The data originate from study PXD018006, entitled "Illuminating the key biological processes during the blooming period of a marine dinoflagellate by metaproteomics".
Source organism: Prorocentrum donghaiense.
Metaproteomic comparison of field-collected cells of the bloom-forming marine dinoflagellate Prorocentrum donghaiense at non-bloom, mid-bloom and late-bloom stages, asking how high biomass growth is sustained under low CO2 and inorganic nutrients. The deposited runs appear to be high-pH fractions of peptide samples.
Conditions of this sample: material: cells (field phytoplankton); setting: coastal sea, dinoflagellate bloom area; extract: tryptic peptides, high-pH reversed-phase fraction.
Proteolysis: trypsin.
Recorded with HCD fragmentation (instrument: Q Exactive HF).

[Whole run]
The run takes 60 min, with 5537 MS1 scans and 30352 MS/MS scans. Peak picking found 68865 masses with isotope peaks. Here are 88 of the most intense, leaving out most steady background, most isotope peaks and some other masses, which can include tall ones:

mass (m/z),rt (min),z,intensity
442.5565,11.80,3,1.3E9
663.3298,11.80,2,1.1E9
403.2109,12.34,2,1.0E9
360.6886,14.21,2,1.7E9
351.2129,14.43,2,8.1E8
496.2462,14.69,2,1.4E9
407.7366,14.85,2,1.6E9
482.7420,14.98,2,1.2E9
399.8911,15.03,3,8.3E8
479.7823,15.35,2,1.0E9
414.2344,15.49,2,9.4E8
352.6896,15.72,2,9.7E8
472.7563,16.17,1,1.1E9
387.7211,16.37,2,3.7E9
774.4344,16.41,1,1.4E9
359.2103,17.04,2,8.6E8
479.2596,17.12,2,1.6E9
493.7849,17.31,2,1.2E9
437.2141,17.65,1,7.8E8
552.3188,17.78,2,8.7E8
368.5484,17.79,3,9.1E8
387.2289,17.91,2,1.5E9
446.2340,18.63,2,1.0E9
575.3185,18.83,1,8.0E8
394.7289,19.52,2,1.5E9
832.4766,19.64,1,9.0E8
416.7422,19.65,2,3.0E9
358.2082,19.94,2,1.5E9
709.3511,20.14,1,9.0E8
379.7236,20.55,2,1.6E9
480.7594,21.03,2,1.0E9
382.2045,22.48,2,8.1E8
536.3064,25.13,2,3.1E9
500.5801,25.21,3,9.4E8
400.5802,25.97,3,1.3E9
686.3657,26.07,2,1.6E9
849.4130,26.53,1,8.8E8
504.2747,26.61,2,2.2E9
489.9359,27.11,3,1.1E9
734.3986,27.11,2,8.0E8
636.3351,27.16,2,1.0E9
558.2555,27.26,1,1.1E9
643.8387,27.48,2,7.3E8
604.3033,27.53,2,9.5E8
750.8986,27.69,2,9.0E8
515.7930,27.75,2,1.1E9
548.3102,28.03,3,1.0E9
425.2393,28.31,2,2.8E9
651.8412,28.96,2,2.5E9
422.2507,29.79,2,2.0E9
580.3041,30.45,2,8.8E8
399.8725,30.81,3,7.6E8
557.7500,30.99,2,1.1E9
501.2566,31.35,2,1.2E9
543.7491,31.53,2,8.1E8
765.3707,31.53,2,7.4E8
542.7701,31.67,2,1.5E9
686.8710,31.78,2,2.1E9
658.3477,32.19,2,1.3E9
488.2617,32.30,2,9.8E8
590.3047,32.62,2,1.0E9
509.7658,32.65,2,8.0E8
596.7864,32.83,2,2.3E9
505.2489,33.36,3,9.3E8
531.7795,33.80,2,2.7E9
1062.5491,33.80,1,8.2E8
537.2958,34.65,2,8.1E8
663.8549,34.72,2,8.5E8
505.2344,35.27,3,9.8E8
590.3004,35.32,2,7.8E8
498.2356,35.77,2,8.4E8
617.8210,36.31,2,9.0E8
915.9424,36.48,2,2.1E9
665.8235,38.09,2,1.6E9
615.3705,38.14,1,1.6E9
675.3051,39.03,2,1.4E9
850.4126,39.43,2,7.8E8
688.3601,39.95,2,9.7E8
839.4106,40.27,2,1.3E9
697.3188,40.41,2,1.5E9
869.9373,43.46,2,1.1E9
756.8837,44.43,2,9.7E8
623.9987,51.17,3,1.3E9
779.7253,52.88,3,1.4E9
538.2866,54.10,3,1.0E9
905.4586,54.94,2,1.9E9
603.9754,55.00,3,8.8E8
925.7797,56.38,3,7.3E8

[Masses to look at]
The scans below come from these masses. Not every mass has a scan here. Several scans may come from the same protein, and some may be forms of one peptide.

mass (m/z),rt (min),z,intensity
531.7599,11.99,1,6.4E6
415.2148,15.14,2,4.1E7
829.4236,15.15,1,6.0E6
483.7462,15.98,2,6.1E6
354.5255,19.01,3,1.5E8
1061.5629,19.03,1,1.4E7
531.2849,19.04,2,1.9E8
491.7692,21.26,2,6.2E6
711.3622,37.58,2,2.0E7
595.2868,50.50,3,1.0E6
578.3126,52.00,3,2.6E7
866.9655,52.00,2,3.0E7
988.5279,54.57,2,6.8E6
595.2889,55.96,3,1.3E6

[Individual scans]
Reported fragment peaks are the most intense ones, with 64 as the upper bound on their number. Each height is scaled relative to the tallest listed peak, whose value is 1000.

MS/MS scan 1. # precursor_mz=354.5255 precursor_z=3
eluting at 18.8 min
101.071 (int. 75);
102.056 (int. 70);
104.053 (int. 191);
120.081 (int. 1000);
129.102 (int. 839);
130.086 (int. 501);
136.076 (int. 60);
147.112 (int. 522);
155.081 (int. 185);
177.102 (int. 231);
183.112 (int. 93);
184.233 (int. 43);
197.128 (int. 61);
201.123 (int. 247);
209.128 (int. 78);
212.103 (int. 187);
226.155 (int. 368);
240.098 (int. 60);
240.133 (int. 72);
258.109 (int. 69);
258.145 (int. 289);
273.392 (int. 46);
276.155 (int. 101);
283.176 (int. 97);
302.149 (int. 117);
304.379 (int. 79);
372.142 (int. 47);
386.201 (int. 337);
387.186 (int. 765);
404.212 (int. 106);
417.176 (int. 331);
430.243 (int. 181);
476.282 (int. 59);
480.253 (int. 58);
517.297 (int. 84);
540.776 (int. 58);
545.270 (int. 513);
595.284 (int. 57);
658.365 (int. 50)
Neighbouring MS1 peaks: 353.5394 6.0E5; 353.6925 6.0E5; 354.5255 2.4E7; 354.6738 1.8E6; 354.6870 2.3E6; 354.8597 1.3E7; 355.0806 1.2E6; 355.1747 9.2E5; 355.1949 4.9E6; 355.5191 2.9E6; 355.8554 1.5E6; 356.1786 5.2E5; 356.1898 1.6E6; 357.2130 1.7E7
ID: KPGFDLQEK (firm, 99%)
Protein: Rieske domain-containing protein (PCOR1329_LOCUS5111, A0ABN9PUA5, Prorocentrum cordatum)
Interpreted peaks:
101.071 (int. 75) <imm Q>;
102.056 (int. 70) <imm E>;
104.053 (int. 191) <n/a>;
120.081 (int. 1000) <imm F>;
129.102 (int. 839) <y1-H2O>;
130.086 (int. 501) <y1-NH3>;
136.076 (int. 60) <n/a>;
147.112 (int. 522) <y1>;
155.081 (int. 185) <internal PG>;
177.102 (int. 231) <n/a>;
183.112 (int. 93) <n/a>;
184.233 (int. 43) <n/a>;
197.128 (int. 61) <n/a>;
201.123 (int. 247) <n/a>;
209.128 (int. 78) <b2-NH3>;
212.103 (int. 187) <n/a>;
226.155 (int. 368) <b2>;
240.098 (int. 60) <internal QE-H2O>;
240.133 (int. 72) <n/a>;
258.109 (int. 69) <internal QE>;
258.145 (int. 289) <y2-H2O>;
273.392 (int. 46) <n/a>;
276.155 (int. 101) <y2>;
283.176 (int. 97) <b3>;
302.149 (int. 117) <internal PGF>;
304.379 (int. 79) <n/a>;
372.142 (int. 47) <n/a>;
386.201 (int. 337) <y3-H2O>;
387.186 (int. 765) <y3-NH3>;
404.212 (int. 106) <y3>;
417.176 (int. 331) <internal PGFD>;
430.243 (int. 181) <b4>;
476.282 (int. 59) <n/a>;
480.253 (int. 58) <n/a>;
517.297 (int. 84) <y4>;
540.776 (int. 58) <n/a>;
545.270 (int. 513) <b5>;
595.284 (int. 57) <n/a>;
658.365 (int. 50) <n/a>

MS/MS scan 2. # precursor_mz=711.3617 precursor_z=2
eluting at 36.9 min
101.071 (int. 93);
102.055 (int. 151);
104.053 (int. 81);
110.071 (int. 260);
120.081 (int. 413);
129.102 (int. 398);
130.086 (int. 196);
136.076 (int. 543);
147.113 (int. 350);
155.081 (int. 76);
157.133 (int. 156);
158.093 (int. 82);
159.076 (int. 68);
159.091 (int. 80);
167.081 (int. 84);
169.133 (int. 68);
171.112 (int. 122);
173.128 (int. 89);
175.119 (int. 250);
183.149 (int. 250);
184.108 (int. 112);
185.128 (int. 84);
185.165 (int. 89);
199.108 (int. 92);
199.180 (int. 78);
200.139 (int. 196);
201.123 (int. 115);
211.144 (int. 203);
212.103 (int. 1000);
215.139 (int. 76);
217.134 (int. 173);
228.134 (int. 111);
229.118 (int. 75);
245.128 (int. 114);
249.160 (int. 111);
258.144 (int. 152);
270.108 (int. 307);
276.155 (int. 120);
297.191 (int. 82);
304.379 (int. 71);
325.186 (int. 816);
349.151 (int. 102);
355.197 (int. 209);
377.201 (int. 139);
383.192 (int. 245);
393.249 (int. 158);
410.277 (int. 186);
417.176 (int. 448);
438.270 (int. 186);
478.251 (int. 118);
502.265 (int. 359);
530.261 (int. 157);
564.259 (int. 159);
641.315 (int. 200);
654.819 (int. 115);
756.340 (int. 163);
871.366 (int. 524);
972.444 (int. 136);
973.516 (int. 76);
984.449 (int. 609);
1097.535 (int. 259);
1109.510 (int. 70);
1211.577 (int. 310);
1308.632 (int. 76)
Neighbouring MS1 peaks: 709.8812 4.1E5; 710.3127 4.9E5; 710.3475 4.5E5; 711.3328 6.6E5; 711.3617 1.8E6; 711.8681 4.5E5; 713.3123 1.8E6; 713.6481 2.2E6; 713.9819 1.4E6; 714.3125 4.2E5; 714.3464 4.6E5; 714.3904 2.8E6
ID: IPNIIDDYTTEK (firm, 99%)
Protein: ABC1 atypical kinase-like domain-containing protein (PCOR1329_LOCUS18099, A0ABN9R6Q2, Prorocentrum cordatum)
Interpreted peaks:
101.071 (int. 93) <n/a>;
102.055 (int. 151) <imm E>;
104.053 (int. 81) <n/a>;
110.071 (int. 260) <n/a>;
120.081 (int. 413) <n/a>;
129.102 (int. 398) <y1-H2O>;
130.086 (int. 196) <y1-NH3>;
136.076 (int. 543) <imm Y>;
147.113 (int. 350) <y1>;
155.081 (int. 76) <n/a>;
157.133 (int. 156) <n/a>;
158.093 (int. 82) <n/a>;
159.076 (int. 68) <n/a>;
159.091 (int. 80) <n/a>;
167.081 (int. 84) <n/a>;
169.133 (int. 68) <n/a>;
171.112 (int. 122) <n/a>;
173.128 (int. 89) <n/a>;
175.119 (int. 250) <n/a>;
183.149 (int. 250) <a2>;
184.108 (int. 112) <internal PN-CO>;
185.128 (int. 84) <n/a>;
185.165 (int. 89) <n/a>;
199.108 (int. 92) <n/a>;
199.180 (int. 78) <n/a>;
200.139 (int. 196) <internal NI-CO>;
201.123 (int. 115) <internal ID-CO>;
211.144 (int. 203) <b2>;
212.103 (int. 1000) <internal PN>;
215.139 (int. 76) <n/a>;
217.134 (int. 173) <n/a>;
228.134 (int. 111) <internal NI>;
229.118 (int. 75) <internal ID>;
245.128 (int. 114) <n/a>;
249.160 (int. 111) <n/a>;
258.144 (int. 152) <y2-H2O>;
270.108 (int. 307) <n/a>;
276.155 (int. 120) <y2>;
297.191 (int. 82) <a3>;
304.379 (int. 71) <n/a>;
325.186 (int. 816) <b3>;
349.151 (int. 102) <n/a>;
355.197 (int. 209) <n/a>;
377.201 (int. 139) <y3>;
383.192 (int. 245) <n/a>;
393.249 (int. 158) <n/a>;
410.277 (int. 186) <a4>;
417.176 (int. 448) <n/a>;
438.270 (int. 186) <b4>;
478.251 (int. 118) <y4>;
502.265 (int. 359) <n/a>;
530.261 (int. 157) <n/a>;
564.259 (int. 159) <n/a>;
641.315 (int. 200) <y5>;
654.819 (int. 115) <y11(2+)>;
756.340 (int. 163) <y6>;
871.366 (int. 524) <y7>;
972.444 (int. 136) <n/a>;
973.516 (int. 76) <n/a>;
984.449 (int. 609) <y8>;
1097.535 (int. 259) <y9>;
1109.510 (int. 70) <n/a>;
1211.577 (int. 310) <y10>;
1308.632 (int. 76) <y11>

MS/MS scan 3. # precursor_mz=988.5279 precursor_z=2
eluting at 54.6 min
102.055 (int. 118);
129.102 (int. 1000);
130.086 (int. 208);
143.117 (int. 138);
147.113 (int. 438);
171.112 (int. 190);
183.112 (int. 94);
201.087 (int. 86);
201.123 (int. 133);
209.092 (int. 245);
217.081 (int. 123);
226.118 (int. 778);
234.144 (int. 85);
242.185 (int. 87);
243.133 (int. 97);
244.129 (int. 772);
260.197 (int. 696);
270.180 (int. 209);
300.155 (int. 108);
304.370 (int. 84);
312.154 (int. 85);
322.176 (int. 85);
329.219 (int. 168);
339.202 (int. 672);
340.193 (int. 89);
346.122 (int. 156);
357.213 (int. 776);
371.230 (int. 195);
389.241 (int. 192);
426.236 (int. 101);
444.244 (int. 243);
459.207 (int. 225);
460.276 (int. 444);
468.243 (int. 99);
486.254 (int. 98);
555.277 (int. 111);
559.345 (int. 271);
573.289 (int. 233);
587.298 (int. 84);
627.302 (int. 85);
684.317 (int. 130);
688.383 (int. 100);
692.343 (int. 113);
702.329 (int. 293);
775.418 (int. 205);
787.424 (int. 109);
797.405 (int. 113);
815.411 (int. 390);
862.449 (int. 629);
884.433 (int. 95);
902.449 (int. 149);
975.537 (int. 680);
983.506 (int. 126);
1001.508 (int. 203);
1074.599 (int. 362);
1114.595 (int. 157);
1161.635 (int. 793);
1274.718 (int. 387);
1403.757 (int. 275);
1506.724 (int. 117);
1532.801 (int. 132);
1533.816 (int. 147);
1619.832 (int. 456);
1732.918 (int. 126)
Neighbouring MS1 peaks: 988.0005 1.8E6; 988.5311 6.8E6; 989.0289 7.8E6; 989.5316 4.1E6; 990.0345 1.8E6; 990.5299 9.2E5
ID: DKLSEELSVLSSEVAELK (firm, 99%)
Protein: Uncharacterized protein (PCOR1329_LOCUS31310, A0ABN9SPA8, Prorocentrum cordatum)
Interpreted peaks:
102.055 (int. 118) <imm E>;
129.102 (int. 1000) <y1-H2O>;
130.086 (int. 208) <y1-NH3>;
143.117 (int. 138) <internal VA-CO>;
147.113 (int. 438) <y1>;
171.112 (int. 190) <internal VA>;
183.112 (int. 94) <internal LS-H2O>;
201.087 (int. 86) <internal AE>;
201.123 (int. 133) <internal LS>;
209.092 (int. 245) <n/a>;
217.081 (int. 123) <internal SE>;
226.118 (int. 778) <b2-H2O>;
234.144 (int. 85) <n/a>;
242.185 (int. 87) <y2-H2O>;
243.133 (int. 97) <internal EL>;
244.129 (int. 772) <b2>;
260.197 (int. 696) <y2>;
270.180 (int. 209) <n/a>;
300.155 (int. 108) <internal EVA>;
304.370 (int. 84) <n/a>;
312.154 (int. 85) <n/a>;
322.176 (int. 85) <n/a>;
329.219 (int. 168) <a3>;
339.202 (int. 672) <b3-H2O>;
340.193 (int. 89) <n/a>;
346.122 (int. 156) <internal SEE>;
357.213 (int. 776) <b3>;
371.230 (int. 195) <y3-H2O>;
389.241 (int. 192) <y3>;
426.236 (int. 101) <b4-H2O>;
444.244 (int. 243) <b4>;
459.207 (int. 225) <internal LSEE>;
460.276 (int. 444) <y4>;
468.243 (int. 99) <n/a>;
486.254 (int. 98) <n/a>;
555.277 (int. 111) <b5-H2O>;
559.345 (int. 271) <y5>;
573.289 (int. 233) <b5>;
587.298 (int. 84) <n/a>;
627.302 (int. 85) <n/a>;
684.317 (int. 130) <b6-H2O>;
688.383 (int. 100) <y6>;
692.343 (int. 113) <n/a>;
702.329 (int. 293) <b6>;
775.418 (int. 205) <y7>;
787.424 (int. 109) <a7>;
797.405 (int. 113) <b7-H2O>;
815.411 (int. 390) <b7>;
862.449 (int. 629) <y8>;
884.433 (int. 95) <b8-H2O>;
902.449 (int. 149) <b8>;
975.537 (int. 680) <y9>;
983.506 (int. 126) <b9-H2O>;
1001.508 (int. 203) <b9>;
1074.599 (int. 362) <y10>;
1114.595 (int. 157) <b10>;
1161.635 (int. 793) <y11>;
1274.718 (int. 387) <y12>;
1403.757 (int. 275) <y13>;
1506.724 (int. 117) <n/a>;
1532.801 (int. 132) <y14>;
1533.816 (int. 147) <y14 iso1>;
1619.832 (int. 456) <y15>;
1732.918 (int. 126) <y16>

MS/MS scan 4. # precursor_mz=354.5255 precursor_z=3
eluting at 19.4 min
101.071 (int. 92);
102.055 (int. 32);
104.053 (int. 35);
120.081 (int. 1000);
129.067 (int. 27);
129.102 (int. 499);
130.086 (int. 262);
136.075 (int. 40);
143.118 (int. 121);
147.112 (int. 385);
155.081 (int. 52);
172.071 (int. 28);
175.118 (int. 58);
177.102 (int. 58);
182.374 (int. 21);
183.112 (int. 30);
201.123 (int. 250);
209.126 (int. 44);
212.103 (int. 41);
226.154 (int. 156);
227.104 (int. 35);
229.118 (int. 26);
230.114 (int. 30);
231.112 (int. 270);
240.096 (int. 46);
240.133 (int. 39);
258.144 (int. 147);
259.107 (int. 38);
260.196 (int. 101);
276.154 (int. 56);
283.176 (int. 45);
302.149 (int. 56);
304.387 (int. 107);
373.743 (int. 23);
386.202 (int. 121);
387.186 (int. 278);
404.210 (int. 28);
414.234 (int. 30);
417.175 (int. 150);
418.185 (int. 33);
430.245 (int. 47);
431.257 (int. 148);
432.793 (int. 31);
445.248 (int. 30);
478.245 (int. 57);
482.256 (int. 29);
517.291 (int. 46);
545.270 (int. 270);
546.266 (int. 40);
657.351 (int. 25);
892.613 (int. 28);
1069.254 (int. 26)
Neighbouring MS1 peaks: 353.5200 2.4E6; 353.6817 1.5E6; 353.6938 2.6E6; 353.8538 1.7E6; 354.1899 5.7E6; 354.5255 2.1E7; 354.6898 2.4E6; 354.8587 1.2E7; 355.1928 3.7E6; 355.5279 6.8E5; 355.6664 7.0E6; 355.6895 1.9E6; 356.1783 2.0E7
The same precursor as scan 1. Recurring here: scan 1's b2, b3, b4, b5, y1, y2, y3 and y4.
ID: KPGFDLQEK (firm, 99%)
Protein: Rieske domain-containing protein (PCOR1329_LOCUS5111, A0ABN9PUA5, Prorocentrum cordatum)
Interpreted peaks:
101.071 (int. 92) <imm Q>;
102.055 (int. 32) <imm E>;
104.053 (int. 35) <n/a>;
120.081 (int. 1000) <imm F>;
129.067 (int. 27) <n/a>;
129.102 (int. 499) <y1-H2O>;
130.086 (int. 262) <y1-NH3>;
136.075 (int. 40) <n/a>;
143.118 (int. 121) <n/a>;
147.112 (int. 385) <y1>;
155.081 (int. 52) <internal PG>;
172.071 (int. 28) <n/a>;
175.118 (int. 58) <n/a>;
177.102 (int. 58) <n/a>;
182.374 (int. 21) <n/a>;
183.112 (int. 30) <n/a>;
201.123 (int. 250) <internal DL-CO>;
209.126 (int. 44) <b2-NH3>;
212.103 (int. 41) <n/a>;
226.154 (int. 156) <b2>;
227.104 (int. 35) <n/a>;
229.118 (int. 26) <internal DL>;
230.114 (int. 30) <n/a>;
231.112 (int. 270) <n/a>;
240.096 (int. 46) <n/a>;
240.133 (int. 39) <n/a>;
258.144 (int. 147) <y2-H2O>;
259.107 (int. 38) <n/a>;
260.196 (int. 101) <n/a>;
276.154 (int. 56) <y2>;
283.176 (int. 45) <b3>;
302.149 (int. 56) <internal PGF>;
304.387 (int. 107) <n/a>;
373.743 (int. 23) <n/a>;
386.202 (int. 121) <y3-H2O>;
387.186 (int. 278) <y3-NH3>;
404.210 (int. 28) <y3>;
414.234 (int. 30) <n/a>;
417.175 (int. 150) <internal PGFD>;
418.185 (int. 33) <n/a>;
430.245 (int. 47) <b4>;
431.257 (int. 148) <n/a>;
432.793 (int. 31) <n/a>;
445.248 (int. 30) <n/a>;
478.245 (int. 57) <n/a>;
482.256 (int. 29) <n/a>;
517.291 (int. 46) <y4>;
545.270 (int. 270) <b5>;
546.266 (int. 40) <n/a>;
657.351 (int. 25) <n/a>;
892.613 (int. 28) <n/a>;
1069.254 (int. 26) <n/a>

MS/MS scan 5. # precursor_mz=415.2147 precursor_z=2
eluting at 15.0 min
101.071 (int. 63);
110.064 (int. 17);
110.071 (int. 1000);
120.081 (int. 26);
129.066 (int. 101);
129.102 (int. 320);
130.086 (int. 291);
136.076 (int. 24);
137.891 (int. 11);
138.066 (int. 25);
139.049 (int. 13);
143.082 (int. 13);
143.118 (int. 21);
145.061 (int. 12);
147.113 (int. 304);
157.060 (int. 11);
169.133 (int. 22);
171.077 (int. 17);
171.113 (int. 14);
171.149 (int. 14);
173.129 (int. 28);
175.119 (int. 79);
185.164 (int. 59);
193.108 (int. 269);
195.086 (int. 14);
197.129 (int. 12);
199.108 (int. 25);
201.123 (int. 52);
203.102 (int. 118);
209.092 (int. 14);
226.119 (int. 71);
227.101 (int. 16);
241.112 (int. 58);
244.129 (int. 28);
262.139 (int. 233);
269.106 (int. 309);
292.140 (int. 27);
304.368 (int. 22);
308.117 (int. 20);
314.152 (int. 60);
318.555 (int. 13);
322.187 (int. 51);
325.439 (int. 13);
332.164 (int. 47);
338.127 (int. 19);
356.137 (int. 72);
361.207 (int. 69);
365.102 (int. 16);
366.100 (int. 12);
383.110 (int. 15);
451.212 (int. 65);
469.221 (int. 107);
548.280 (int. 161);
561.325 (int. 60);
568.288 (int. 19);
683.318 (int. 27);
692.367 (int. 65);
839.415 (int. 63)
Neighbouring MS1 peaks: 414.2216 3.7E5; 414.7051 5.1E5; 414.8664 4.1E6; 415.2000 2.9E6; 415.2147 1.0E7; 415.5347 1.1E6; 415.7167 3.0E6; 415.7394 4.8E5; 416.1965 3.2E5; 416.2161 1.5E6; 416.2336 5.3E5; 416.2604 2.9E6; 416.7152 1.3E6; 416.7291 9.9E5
ID: HM[Oxidation]ALVDK (good, 85%)
Protein: Exocyst complex component Sec6 (PCOR1329_LOCUS75563, A0ABN9XD01, Prorocentrum cordatum)
Interpreted peaks:
101.071 (int. 63) <n/a>;
110.064 (int. 17) <n/a>;
110.071 (int. 1000) <imm H>;
120.081 (int. 26) <n/a>;
129.066 (int. 101) <n/a>;
129.102 (int. 320) <y1-H2O>;
130.086 (int. 291) <y1-NH3>;
136.076 (int. 24) <n/a>;
137.891 (int. 11) <n/a>;
138.066 (int. 25) <n/a>;
139.049 (int. 13) <n/a>;
143.082 (int. 13) <n/a>;
143.118 (int. 21) <n/a>;
145.061 (int. 12) <n/a>;
147.113 (int. 304) <y1>;
157.060 (int. 11) <n/a>;
169.133 (int. 22) <n/a>;
171.077 (int. 17) <n/a>;
171.113 (int. 14) <n/a>;
171.149 (int. 14) <n/a>;
173.129 (int. 28) <n/a>;
175.119 (int. 79) <n/a>;
185.164 (int. 59) <n/a>;
193.108 (int. 269) <n/a>;
195.086 (int. 14) <n/a>;
197.129 (int. 12) <n/a>;
199.108 (int. 25) <n/a>;
201.123 (int. 52) <n/a>;
203.102 (int. 118) <n/a>;
209.092 (int. 14) <n/a>;
226.119 (int. 71) <n/a>;
227.101 (int. 16) <n/a>;
241.112 (int. 58) <n/a>;
244.129 (int. 28) <y2-H2O>;
262.139 (int. 233) <y2>;
269.106 (int. 309) <n/a>;
292.140 (int. 27) <b3-CH4SO>;
304.368 (int. 22) <n/a>;
308.117 (int. 20) <n/a>;
314.152 (int. 60) <n/a>;
318.555 (int. 13) <n/a>;
322.187 (int. 51) <n/a>;
325.439 (int. 13) <n/a>;
332.164 (int. 47) <internal M[Oxidation]AL>;
338.127 (int. 19) <b3-H2O>;
356.137 (int. 72) <b3>;
361.207 (int. 69) <y3>;
365.102 (int. 16) <n/a>;
366.100 (int. 12) <n/a>;
383.110 (int. 15) <n/a>;
451.212 (int. 65) <b4-H2O>;
469.221 (int. 107) <b4>;
548.280 (int. 161) <n/a>;
561.325 (int. 60) <n/a>;
568.288 (int. 19) <b5>;
683.318 (int. 27) <b6>;
692.367 (int. 65) <y6>;
839.415 (int. 63) <n/a>

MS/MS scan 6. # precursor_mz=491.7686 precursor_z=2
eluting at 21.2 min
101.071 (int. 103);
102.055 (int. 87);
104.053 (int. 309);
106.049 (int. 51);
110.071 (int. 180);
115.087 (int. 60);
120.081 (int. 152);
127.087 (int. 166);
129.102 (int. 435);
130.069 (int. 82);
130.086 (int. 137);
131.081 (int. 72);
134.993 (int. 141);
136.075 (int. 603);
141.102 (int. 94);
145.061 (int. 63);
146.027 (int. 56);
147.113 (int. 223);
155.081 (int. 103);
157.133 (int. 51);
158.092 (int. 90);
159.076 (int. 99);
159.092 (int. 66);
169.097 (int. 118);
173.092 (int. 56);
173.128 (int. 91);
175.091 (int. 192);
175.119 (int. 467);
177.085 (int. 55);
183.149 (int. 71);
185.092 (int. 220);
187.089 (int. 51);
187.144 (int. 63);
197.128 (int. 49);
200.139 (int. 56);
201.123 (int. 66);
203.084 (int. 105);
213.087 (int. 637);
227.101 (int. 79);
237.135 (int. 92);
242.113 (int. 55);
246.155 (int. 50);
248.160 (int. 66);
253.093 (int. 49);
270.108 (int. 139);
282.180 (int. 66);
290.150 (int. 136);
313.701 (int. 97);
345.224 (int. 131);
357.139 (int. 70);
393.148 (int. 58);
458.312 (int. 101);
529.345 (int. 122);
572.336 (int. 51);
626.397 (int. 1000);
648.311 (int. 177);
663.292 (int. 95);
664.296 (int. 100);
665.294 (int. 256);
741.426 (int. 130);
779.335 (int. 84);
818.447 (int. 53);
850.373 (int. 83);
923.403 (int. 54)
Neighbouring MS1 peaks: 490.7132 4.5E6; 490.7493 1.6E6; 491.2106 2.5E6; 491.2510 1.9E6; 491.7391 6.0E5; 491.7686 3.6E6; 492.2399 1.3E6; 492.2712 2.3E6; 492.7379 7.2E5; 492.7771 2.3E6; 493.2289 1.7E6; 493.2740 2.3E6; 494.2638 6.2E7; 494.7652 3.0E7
ID: SGPDPALVAR (firm, 99%)
Protein: Uncharacterized protein (PCOR1329_LOCUS80050, A0ABN9XUZ1, Prorocentrum cordatum)
Interpreted peaks:
101.071 (int. 103) <n/a>;
102.055 (int. 87) <n/a>;
104.053 (int. 309) <n/a>;
106.049 (int. 51) <n/a>;
110.071 (int. 180) <n/a>;
115.087 (int. 60) <n/a>;
120.081 (int. 152) <n/a>;
127.087 (int. 166) <n/a>;
129.102 (int. 435) <n/a>;
130.069 (int. 82) <n/a>;
130.086 (int. 137) <n/a>;
131.081 (int. 72) <n/a>;
134.993 (int. 141) <n/a>;
136.075 (int. 603) <n/a>;
141.102 (int. 94) <n/a>;
145.061 (int. 63) <b2>;
146.027 (int. 56) <n/a>;
147.113 (int. 223) <n/a>;
155.081 (int. 103) <n/a>;
157.133 (int. 51) <n/a>;
158.092 (int. 90) <y1-NH3>;
159.076 (int. 99) <n/a>;
159.092 (int. 66) <n/a>;
169.097 (int. 118) <n/a>;
173.092 (int. 56) <n/a>;
173.128 (int. 91) <n/a>;
175.091 (int. 192) <n/a>;
175.119 (int. 467) <y1>;
177.085 (int. 55) <n/a>;
183.149 (int. 71) <n/a>;
185.092 (int. 220) <n/a>;
187.089 (int. 51) <n/a>;
187.144 (int. 63) <n/a>;
197.128 (int. 49) <n/a>;
200.139 (int. 56) <n/a>;
201.123 (int. 66) <n/a>;
203.084 (int. 105) <n/a>;
213.087 (int. 637) <n/a>;
227.101 (int. 79) <n/a>;
237.135 (int. 92) <n/a>;
242.113 (int. 55) <b3>;
246.155 (int. 50) <y2>;
248.160 (int. 66) <n/a>;
253.093 (int. 49) <n/a>;
270.108 (int. 139) <internal GPD>;
282.180 (int. 66) <internal PAL>;
290.150 (int. 136) <n/a>;
313.701 (int. 97) <y6(2+)>;
345.224 (int. 131) <y3>;
357.139 (int. 70) <b4>;
393.148 (int. 58) <n/a>;
458.312 (int. 101) <y4>;
529.345 (int. 122) <y5>;
572.336 (int. 51) <n/a>;
626.397 (int. 1000) <y6>;
648.311 (int. 177) <n/a>;
663.292 (int. 95) <n/a>;
664.296 (int. 100) <n/a>;
665.294 (int. 256) <n/a>;
741.426 (int. 130) <y7>;
779.335 (int. 84) <n/a>;
818.447 (int. 53) <n/a>;
850.373 (int. 83) <n/a>;
923.403 (int. 54) <n/a>

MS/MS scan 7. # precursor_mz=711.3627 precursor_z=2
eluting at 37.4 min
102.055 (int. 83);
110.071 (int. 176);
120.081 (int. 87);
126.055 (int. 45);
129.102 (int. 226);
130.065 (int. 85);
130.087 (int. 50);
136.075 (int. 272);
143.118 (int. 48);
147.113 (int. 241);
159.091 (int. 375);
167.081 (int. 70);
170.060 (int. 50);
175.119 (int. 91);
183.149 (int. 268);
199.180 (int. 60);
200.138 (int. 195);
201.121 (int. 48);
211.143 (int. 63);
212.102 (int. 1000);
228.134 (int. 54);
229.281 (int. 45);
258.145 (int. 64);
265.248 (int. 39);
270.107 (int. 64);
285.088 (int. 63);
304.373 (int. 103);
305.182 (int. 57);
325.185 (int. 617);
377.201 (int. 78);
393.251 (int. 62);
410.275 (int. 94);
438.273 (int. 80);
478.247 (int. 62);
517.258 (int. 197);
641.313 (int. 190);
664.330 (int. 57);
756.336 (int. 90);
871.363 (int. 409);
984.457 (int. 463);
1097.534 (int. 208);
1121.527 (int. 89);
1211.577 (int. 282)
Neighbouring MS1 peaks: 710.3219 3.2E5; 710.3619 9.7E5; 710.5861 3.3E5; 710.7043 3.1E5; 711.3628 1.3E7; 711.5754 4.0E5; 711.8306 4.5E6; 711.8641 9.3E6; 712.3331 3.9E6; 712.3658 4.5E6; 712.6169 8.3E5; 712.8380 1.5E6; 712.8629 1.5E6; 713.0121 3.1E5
The same precursor as scan 2. The peaks in common include scan 2's y3, y4, y5, y6, y7, y8, y9 and y10.
ID: IPNIIDDYTTEK (firm, 99%)
Protein: ABC1 atypical kinase-like domain-containing protein (PCOR1329_LOCUS18099, A0ABN9R6Q2, Prorocentrum cordatum)
Interpreted peaks:
102.055 (int. 83) <imm E>;
110.071 (int. 176) <n/a>;
120.081 (int. 87) <n/a>;
126.055 (int. 45) <n/a>;
129.102 (int. 226) <y1-H2O>;
130.065 (int. 85) <n/a>;
130.087 (int. 50) <y1-NH3>;
136.075 (int. 272) <imm Y>;
143.118 (int. 48) <n/a>;
147.113 (int. 241) <y1>;
159.091 (int. 375) <n/a>;
167.081 (int. 70) <n/a>;
170.060 (int. 50) <n/a>;
175.119 (int. 91) <n/a>;
183.149 (int. 268) <a2>;
199.180 (int. 60) <n/a>;
200.138 (int. 195) <internal NI-CO>;
201.121 (int. 48) <n/a>;
211.143 (int. 63) <b2>;
212.102 (int. 1000) <internal PN>;
228.134 (int. 54) <internal NI>;
229.281 (int. 45) <n/a>;
258.145 (int. 64) <y2-H2O>;
265.248 (int. 39) <n/a>;
270.107 (int. 64) <n/a>;
285.088 (int. 63) <n/a>;
304.373 (int. 103) <n/a>;
305.182 (int. 57) <n/a>;
325.185 (int. 617) <b3>;
377.201 (int. 78) <y3>;
393.251 (int. 62) <n/a>;
410.275 (int. 94) <a4>;
438.273 (int. 80) <b4>;
478.247 (int. 62) <y4>;
517.258 (int. 197) <n/a>;
641.313 (int. 190) <y5>;
664.330 (int. 57) <n/a>;
756.336 (int. 90) <y6>;
871.363 (int. 409) <y7>;
984.457 (int. 463) <y8>;
1097.534 (int. 208) <y9>;
1121.527 (int. 89) <n/a>;
1211.577 (int. 282) <y10>

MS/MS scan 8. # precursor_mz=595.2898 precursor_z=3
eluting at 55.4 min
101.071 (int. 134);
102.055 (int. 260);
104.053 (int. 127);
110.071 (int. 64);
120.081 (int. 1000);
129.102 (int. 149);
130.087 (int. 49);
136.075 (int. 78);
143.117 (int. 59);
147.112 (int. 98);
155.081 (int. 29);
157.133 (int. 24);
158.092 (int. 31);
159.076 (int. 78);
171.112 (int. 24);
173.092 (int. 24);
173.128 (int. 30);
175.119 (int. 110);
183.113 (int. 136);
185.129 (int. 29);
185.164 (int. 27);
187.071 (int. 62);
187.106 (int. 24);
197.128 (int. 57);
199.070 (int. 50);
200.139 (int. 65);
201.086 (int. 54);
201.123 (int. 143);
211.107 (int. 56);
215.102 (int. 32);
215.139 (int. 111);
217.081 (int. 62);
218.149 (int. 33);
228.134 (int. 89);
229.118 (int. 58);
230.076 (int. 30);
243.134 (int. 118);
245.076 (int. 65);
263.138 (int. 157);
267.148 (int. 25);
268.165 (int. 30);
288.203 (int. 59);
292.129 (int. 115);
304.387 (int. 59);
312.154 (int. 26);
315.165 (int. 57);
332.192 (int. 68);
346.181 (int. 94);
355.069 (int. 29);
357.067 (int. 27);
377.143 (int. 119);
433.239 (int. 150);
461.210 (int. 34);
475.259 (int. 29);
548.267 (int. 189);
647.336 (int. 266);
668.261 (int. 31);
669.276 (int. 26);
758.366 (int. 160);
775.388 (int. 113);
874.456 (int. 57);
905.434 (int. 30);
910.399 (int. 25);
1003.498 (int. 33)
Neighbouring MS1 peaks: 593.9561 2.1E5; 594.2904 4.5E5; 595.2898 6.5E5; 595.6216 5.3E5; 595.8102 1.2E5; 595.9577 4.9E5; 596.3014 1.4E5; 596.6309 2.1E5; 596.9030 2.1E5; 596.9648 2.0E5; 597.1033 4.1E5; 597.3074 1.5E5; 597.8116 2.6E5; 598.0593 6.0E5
ID: SGFFGGDIEVQVDTNAK (firm, 99%)
Protein: Rieske domain-containing protein (PCOR1329_LOCUS5111, A0ABN9PUA5, Prorocentrum cordatum)
Interpreted peaks:
101.071 (int. 134) <imm Q>;
102.055 (int. 260) <imm E>;
104.053 (int. 127) <n/a>;
110.071 (int. 64) <n/a>;
120.081 (int. 1000) <imm F>;
129.102 (int. 149) <y1-H2O>;
130.087 (int. 49) <y1-NH3>;
136.075 (int. 78) <n/a>;
143.117 (int. 59) <n/a>;
147.112 (int. 98) <y1>;
155.081 (int. 29) <n/a>;
157.133 (int. 24) <n/a>;
158.092 (int. 31) <n/a>;
159.076 (int. 78) <n/a>;
171.112 (int. 24) <n/a>;
173.092 (int. 24) <n/a>;
173.128 (int. 30) <n/a>;
175.119 (int. 110) <n/a>;
183.113 (int. 136) <n/a>;
185.129 (int. 29) <n/a>;
185.164 (int. 27) <n/a>;
187.071 (int. 62) <n/a>;
187.106 (int. 24) <internal VD-CO>;
197.128 (int. 57) <n/a>;
199.070 (int. 50) <internal DT-H2O>;
200.139 (int. 65) <y2-H2O>;
201.086 (int. 54) <n/a>;
201.123 (int. 143) <y2-NH3>;
211.107 (int. 56) <n/a>;
215.102 (int. 32) <internal VD>;
215.139 (int. 111) <internal IE-CO>;
217.081 (int. 62) <internal DT>;
218.149 (int. 33) <y2>;
228.134 (int. 89) <internal VQ>;
229.118 (int. 58) <internal DI>;
230.076 (int. 30) <internal GGD>;
243.134 (int. 118) <internal IE>;
245.076 (int. 65) <n/a>;
263.138 (int. 157) <n/a>;
267.148 (int. 25) <n/a>;
268.165 (int. 30) <n/a>;
288.203 (int. 59) <n/a>;
292.129 (int. 115) <b3>;
304.387 (int. 59) <n/a>;
312.154 (int. 26) <n/a>;
315.165 (int. 57) <y3-NH3>;
332.192 (int. 68) <y3>;
346.181 (int. 94) <n/a>;
355.069 (int. 29) <n/a>;
357.067 (int. 27) <n/a>;
377.143 (int. 119) <internal FGGD>;
433.239 (int. 150) <y4>;
461.210 (int. 34) <n/a>;
475.259 (int. 29) <n/a>;
548.267 (int. 189) <y5>;
647.336 (int. 266) <y6>;
668.261 (int. 31) <b7>;
669.276 (int. 26) <n/a>;
758.366 (int. 160) <y7-NH3>;
775.388 (int. 113) <y7>;
874.456 (int. 57) <y8>;
905.434 (int. 30) <n/a>;
910.399 (int. 25) <b9>;
1003.498 (int. 33) <y9>

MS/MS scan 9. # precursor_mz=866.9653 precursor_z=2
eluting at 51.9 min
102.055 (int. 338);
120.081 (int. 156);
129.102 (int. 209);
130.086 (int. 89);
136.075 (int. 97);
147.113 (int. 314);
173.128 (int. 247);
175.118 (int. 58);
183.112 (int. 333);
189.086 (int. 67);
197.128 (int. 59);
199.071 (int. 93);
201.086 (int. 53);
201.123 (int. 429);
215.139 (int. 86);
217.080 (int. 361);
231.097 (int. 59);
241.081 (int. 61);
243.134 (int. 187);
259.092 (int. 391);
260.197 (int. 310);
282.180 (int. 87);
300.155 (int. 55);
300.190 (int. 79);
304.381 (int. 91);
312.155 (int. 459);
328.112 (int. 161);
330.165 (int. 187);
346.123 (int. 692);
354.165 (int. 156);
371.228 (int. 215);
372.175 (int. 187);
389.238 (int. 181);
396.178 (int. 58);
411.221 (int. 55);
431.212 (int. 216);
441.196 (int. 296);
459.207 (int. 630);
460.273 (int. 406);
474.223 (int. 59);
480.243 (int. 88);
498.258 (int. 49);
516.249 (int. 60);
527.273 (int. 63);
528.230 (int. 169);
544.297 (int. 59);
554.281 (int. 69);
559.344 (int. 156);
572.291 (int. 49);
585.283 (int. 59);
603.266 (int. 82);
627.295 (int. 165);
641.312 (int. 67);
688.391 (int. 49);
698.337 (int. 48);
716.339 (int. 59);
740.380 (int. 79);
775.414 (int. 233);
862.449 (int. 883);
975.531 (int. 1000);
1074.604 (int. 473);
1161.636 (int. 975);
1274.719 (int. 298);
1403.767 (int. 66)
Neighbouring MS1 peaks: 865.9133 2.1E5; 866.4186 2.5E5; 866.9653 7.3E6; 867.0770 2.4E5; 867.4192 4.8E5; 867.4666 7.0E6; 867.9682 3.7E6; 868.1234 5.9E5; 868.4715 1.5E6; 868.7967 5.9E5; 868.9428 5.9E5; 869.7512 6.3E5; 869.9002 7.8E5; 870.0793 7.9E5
Against scan 3, this peptide measures about 243.13 Da lighter. Shared peaks include that scan's y6, y7, y8, y9, y10, y11, y12 and y13. Moved by the same mass: that scan's b4 to 201.123 (b2 here), b5 to 330.165 (b3 here), b6 to 459.207 (b4 here), b7 to 572.291 (b5 here).
ID: LSEELSVLSSEVAELK (firm, 99%)
Protein: Uncharacterized protein (PCOR1329_LOCUS31310, A0ABN9SPA8, Prorocentrum cordatum)
Interpreted peaks:
102.055 (int. 338) <imm E>;
120.081 (int. 156) <n/a>;
129.102 (int. 209) <y1-H2O>;
130.086 (int. 89) <y1-NH3>;
136.075 (int. 97) <n/a>;
147.113 (int. 314) <y1>;
173.128 (int. 247) <a2>;
175.118 (int. 58) <n/a>;
183.112 (int. 333) <b2-H2O>;
189.086 (int. 67) <internal SE-CO>;
197.128 (int. 59) <n/a>;
199.071 (int. 93) <internal SE-H2O>;
201.086 (int. 53) <internal AE>;
201.123 (int. 429) <b2>;
215.139 (int. 86) <internal EL-CO>;
217.080 (int. 361) <internal SE>;
231.097 (int. 59) <internal EE-CO>;
241.081 (int. 61) <internal EE-H2O>;
243.134 (int. 187) <internal EL>;
259.092 (int. 391) <internal EE>;
260.197 (int. 310) <y2>;
282.180 (int. 87) <internal LSV-H2O>;
300.155 (int. 55) <internal EVA>;
300.190 (int. 79) <internal LSV>;
304.381 (int. 91) <n/a>;
312.155 (int. 459) <b3-H2O>;
328.112 (int. 161) <internal SEE-H2O>;
330.165 (int. 187) <b3>;
346.123 (int. 692) <internal SEE>;
354.165 (int. 156) <internal EEL-H2O>;
371.228 (int. 215) <y3-H2O>;
372.175 (int. 187) <internal EEL>;
389.238 (int. 181) <y3>;
396.178 (int. 58) <n/a>;
411.221 (int. 55) <n/a>;
431.212 (int. 216) <a4>;
441.196 (int. 296) <b4-H2O>;
459.207 (int. 630) <b4>;
460.273 (int. 406) <y4>;
474.223 (int. 59) <n/a>;
480.243 (int. 88) <n/a>;
498.258 (int. 49) <n/a>;
516.249 (int. 60) <n/a>;
527.273 (int. 63) <n/a>;
528.230 (int. 169) <n/a>;
544.297 (int. 59) <a5>;
554.281 (int. 69) <b5-H2O>;
559.344 (int. 156) <y5>;
572.291 (int. 49) <b5>;
585.283 (int. 59) <n/a>;
603.266 (int. 82) <n/a>;
627.295 (int. 165) <n/a>;
641.312 (int. 67) <b6-H2O>;
688.391 (int. 49) <y6>;
698.337 (int. 48) <n/a>;
716.339 (int. 59) <n/a>;
740.380 (int. 79) <b7-H2O>;
775.414 (int. 233) <y7>;
862.449 (int. 883) <y8>;
975.531 (int. 1000) <y9>;
1074.604 (int. 473) <y10>;
1161.636 (int. 975) <y11>;
1274.719 (int. 298) <y12>;
1403.767 (int. 66) <y13>

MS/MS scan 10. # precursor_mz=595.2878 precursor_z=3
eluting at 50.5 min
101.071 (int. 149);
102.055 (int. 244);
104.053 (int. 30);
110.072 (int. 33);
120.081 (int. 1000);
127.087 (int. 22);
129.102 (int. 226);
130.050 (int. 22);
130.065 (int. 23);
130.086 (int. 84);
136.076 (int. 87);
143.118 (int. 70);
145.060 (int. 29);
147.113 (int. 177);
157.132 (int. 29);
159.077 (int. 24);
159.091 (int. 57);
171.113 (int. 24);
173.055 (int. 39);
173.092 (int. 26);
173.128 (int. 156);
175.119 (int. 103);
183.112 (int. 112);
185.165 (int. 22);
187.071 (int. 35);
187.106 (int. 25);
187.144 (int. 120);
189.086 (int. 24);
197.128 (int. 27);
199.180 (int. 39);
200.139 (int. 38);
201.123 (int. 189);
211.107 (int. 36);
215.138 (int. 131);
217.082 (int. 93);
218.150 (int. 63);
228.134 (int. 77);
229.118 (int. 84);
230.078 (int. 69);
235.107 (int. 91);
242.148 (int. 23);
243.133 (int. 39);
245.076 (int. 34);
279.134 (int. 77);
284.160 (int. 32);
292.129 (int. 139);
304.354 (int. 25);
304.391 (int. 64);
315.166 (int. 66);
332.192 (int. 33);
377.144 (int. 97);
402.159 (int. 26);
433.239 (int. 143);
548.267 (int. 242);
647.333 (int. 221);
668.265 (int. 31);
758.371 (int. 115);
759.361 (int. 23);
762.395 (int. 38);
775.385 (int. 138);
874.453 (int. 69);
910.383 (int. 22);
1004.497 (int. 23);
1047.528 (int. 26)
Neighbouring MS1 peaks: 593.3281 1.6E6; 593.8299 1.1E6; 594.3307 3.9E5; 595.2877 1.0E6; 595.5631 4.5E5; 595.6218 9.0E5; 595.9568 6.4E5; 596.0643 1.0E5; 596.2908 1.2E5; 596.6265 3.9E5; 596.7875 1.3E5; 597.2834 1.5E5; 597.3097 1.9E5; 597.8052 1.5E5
Same precursor as scan 8, but 5 min earlier. Recurring here: scan 8's y1, y2, y3, y4, y5, y6, y7 and y8.
ID: SGFFGGDIEVQVDTNAK (firm, 99%)
Protein: Rieske domain-containing protein (PCOR1329_LOCUS5111, A0ABN9PUA5, Prorocentrum cordatum)
Interpreted peaks:
101.071 (int. 149) <imm Q>;
102.055 (int. 244) <imm E>;
104.053 (int. 30) <n/a>;
110.072 (int. 33) <n/a>;
120.081 (int. 1000) <imm F>;
127.087 (int. 22) <n/a>;
129.102 (int. 226) <y1-H2O>;
130.050 (int. 22) <n/a>;
130.065 (int. 23) <n/a>;
130.086 (int. 84) <y1-NH3>;
136.076 (int. 87) <n/a>;
143.118 (int. 70) <n/a>;
145.060 (int. 29) <b2>;
147.113 (int. 177) <y1>;
157.132 (int. 29) <n/a>;
159.077 (int. 24) <n/a>;
159.091 (int. 57) <n/a>;
171.113 (int. 24) <n/a>;
173.055 (int. 39) <internal GD>;
173.092 (int. 26) <n/a>;
173.128 (int. 156) <n/a>;
175.119 (int. 103) <n/a>;
183.112 (int. 112) <n/a>;
185.165 (int. 22) <n/a>;
187.071 (int. 35) <n/a>;
187.106 (int. 25) <n/a>;
187.144 (int. 120) <n/a>;
189.086 (int. 24) <internal DT-CO>;
197.128 (int. 27) <n/a>;
199.180 (int. 39) <n/a>;
200.139 (int. 38) <y2-H2O>;
201.123 (int. 189) <y2-NH3>;
211.107 (int. 36) <n/a>;
215.138 (int. 131) <internal IE-CO>;
217.082 (int. 93) <internal DT>;
218.150 (int. 63) <y2>;
228.134 (int. 77) <internal VQ>;
229.118 (int. 84) <internal DI>;
230.078 (int. 69) <internal GGD>;
235.107 (int. 91) <n/a>;
242.148 (int. 23) <n/a>;
243.133 (int. 39) <internal IE>;
245.076 (int. 34) <n/a>;
279.134 (int. 77) <n/a>;
284.160 (int. 32) <n/a>;
292.129 (int. 139) <b3>;
304.354 (int. 25) <n/a>;
304.391 (int. 64) <n/a>;
315.166 (int. 66) <y3-NH3>;
332.192 (int. 33) <y3>;
377.144 (int. 97) <internal FGGD>;
402.159 (int. 26) <internal DTNA>;
433.239 (int. 143) <y4>;
548.267 (int. 242) <y5>;
647.333 (int. 221) <y6>;
668.265 (int. 31) <b7>;
758.371 (int. 115) <y7-NH3>;
759.361 (int. 23) <n/a>;
762.395 (int. 38) <n/a>;
775.385 (int. 138) <y7>;
874.453 (int. 69) <y8>;
910.383 (int. 22) <b9>;
1004.497 (int. 23) <n/a>;
1047.528 (int. 26) <n/a>

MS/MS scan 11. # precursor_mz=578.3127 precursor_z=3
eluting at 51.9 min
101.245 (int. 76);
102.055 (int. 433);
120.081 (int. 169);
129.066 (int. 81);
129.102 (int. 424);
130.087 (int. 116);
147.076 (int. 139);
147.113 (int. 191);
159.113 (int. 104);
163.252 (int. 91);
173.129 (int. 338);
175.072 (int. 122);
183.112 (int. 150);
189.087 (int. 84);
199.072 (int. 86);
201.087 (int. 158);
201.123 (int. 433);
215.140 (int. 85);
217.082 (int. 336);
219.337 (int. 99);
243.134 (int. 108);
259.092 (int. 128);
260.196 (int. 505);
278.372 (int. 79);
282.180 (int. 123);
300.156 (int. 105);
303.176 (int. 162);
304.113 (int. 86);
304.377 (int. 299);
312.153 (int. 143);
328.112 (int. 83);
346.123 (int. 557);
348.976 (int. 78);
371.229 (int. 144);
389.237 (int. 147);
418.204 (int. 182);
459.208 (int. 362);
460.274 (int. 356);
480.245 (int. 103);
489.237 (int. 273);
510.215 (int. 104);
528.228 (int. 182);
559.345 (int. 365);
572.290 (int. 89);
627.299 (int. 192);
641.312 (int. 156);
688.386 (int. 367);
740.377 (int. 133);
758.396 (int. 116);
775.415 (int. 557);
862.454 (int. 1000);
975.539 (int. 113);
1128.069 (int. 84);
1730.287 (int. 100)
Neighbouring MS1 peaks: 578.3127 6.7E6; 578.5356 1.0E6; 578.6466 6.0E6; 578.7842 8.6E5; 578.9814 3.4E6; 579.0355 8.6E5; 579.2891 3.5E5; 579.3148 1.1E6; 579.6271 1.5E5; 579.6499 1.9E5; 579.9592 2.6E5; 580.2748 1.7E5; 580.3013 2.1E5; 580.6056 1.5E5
The same neutral mass as scan 9, in a different charge state and at about the same time. The peaks in common include that scan's y2, y3, y4, y5, y6, y7, y8 and y9.
ID: LSEELSVLSSEVAELK (firm, 99%)
Protein: Uncharacterized protein (PCOR1329_LOCUS31310, A0ABN9SPA8, Prorocentrum cordatum)
Interpreted peaks:
101.245 (int. 76) <n/a>;
102.055 (int. 433) <imm E>;
120.081 (int. 169) <n/a>;
129.066 (int. 81) <n/a>;
129.102 (int. 424) <y1-H2O>;
130.087 (int. 116) <y1-NH3>;
147.076 (int. 139) <internal SS-CO>;
147.113 (int. 191) <y1>;
159.113 (int. 104) <n/a>;
163.252 (int. 91) <n/a>;
173.129 (int. 338) <a2>;
175.072 (int. 122) <internal SS>;
183.112 (int. 150) <b2-H2O>;
189.087 (int. 84) <internal SE-CO>;
199.072 (int. 86) <internal SE-H2O>;
201.087 (int. 158) <internal AE>;
201.123 (int. 433) <b2>;
215.140 (int. 85) <internal EL-CO>;
217.082 (int. 336) <internal SE>;
219.337 (int. 99) <n/a>;
243.134 (int. 108) <internal EL>;
259.092 (int. 128) <internal EE>;
260.196 (int. 505) <y2>;
278.372 (int. 79) <n/a>;
282.180 (int. 123) <n/a>;
300.156 (int. 105) <internal EVA>;
303.176 (int. 162) <n/a>;
304.113 (int. 86) <internal SSE>;
304.377 (int. 299) <n/a>;
312.153 (int. 143) <b3-H2O>;
328.112 (int. 83) <internal SEE-H2O>;
346.123 (int. 557) <internal SEE>;
348.976 (int. 78) <n/a>;
371.229 (int. 144) <y3-H2O>;
389.237 (int. 147) <y3>;
418.204 (int. 182) <n/a>;
459.208 (int. 362) <b4>;
460.274 (int. 356) <y4>;
480.245 (int. 103) <n/a>;
489.237 (int. 273) <n/a>;
510.215 (int. 104) <n/a>;
528.228 (int. 182) <n/a>;
559.345 (int. 365) <y5>;
572.290 (int. 89) <b5>;
627.299 (int. 192) <n/a>;
641.312 (int. 156) <b6-H2O>;
688.386 (int. 367) <y6>;
740.377 (int. 133) <b7-H2O>;
758.396 (int. 116) <b7>;
775.415 (int. 557) <y7>;
862.454 (int. 1000) <y8>;
975.539 (int. 113) <y9>;
1128.069 (int. 84) <n/a>;
1730.287 (int. 100) <n/a>

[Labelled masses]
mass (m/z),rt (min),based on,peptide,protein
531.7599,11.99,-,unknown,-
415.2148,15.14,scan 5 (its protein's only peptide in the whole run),HM[Oxidation]ALVDK,Exocyst complex component Sec6 (A0ABN9XD01) (rests on one peptide)
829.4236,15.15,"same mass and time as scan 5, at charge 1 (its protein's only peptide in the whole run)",HM[Oxidation]ALVDK,Exocyst complex component Sec6 (A0ABN9XD01) (rests on one peptide)
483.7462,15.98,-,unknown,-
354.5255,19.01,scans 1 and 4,KPGFDLQEK,Rieske domain-containing protein (A0ABN9PUA5)
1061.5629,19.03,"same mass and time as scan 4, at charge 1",KPGFDLQEK,Rieske domain-containing protein (A0ABN9PUA5)
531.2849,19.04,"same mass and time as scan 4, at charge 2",KPGFDLQEK,Rieske domain-containing protein (A0ABN9PUA5)
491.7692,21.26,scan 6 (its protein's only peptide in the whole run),SGPDPALVAR,Uncharacterized protein (A0ABN9XUZ1) (rests on one peptide)
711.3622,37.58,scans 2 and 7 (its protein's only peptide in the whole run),IPNIIDDYTTEK,ABC1 atypical kinase-like domain-containing protein (A0ABN9R6Q2) (rests on one peptide)
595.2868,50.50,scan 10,SGFFGGDIEVQVDTNAK,Rieske domain-containing protein (A0ABN9PUA5)
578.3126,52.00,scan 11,LSEELSVLSSEVAELK,Uncharacterized protein (A0ABN9SPA8)
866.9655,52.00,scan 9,LSEELSVLSSEVAELK,Uncharacterized protein (A0ABN9SPA8)
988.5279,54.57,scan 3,DKLSEELSVLSSEVAELK,Uncharacterized protein (A0ABN9SPA8)
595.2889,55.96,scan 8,SGFFGGDIEVQVDTNAK,Rieske domain-containing protein (A0ABN9PUA5)

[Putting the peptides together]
- Scans 1, 4, 8 and 10: 2 peptides of Rieske domain-containing protein (PCOR1329_LOCUS5111, A0ABN9PUA5, Prorocentrum cordatum). These scans cover residues 134-142 and 327-343 of its 366 residues.
- Scans 3, 9 and 11: 2 peptides of Uncharacterized protein (PCOR1329_LOCUS31310, A0ABN9SPA8, Prorocentrum cordatum). These scans cover residues 516-533 of its 659 residues.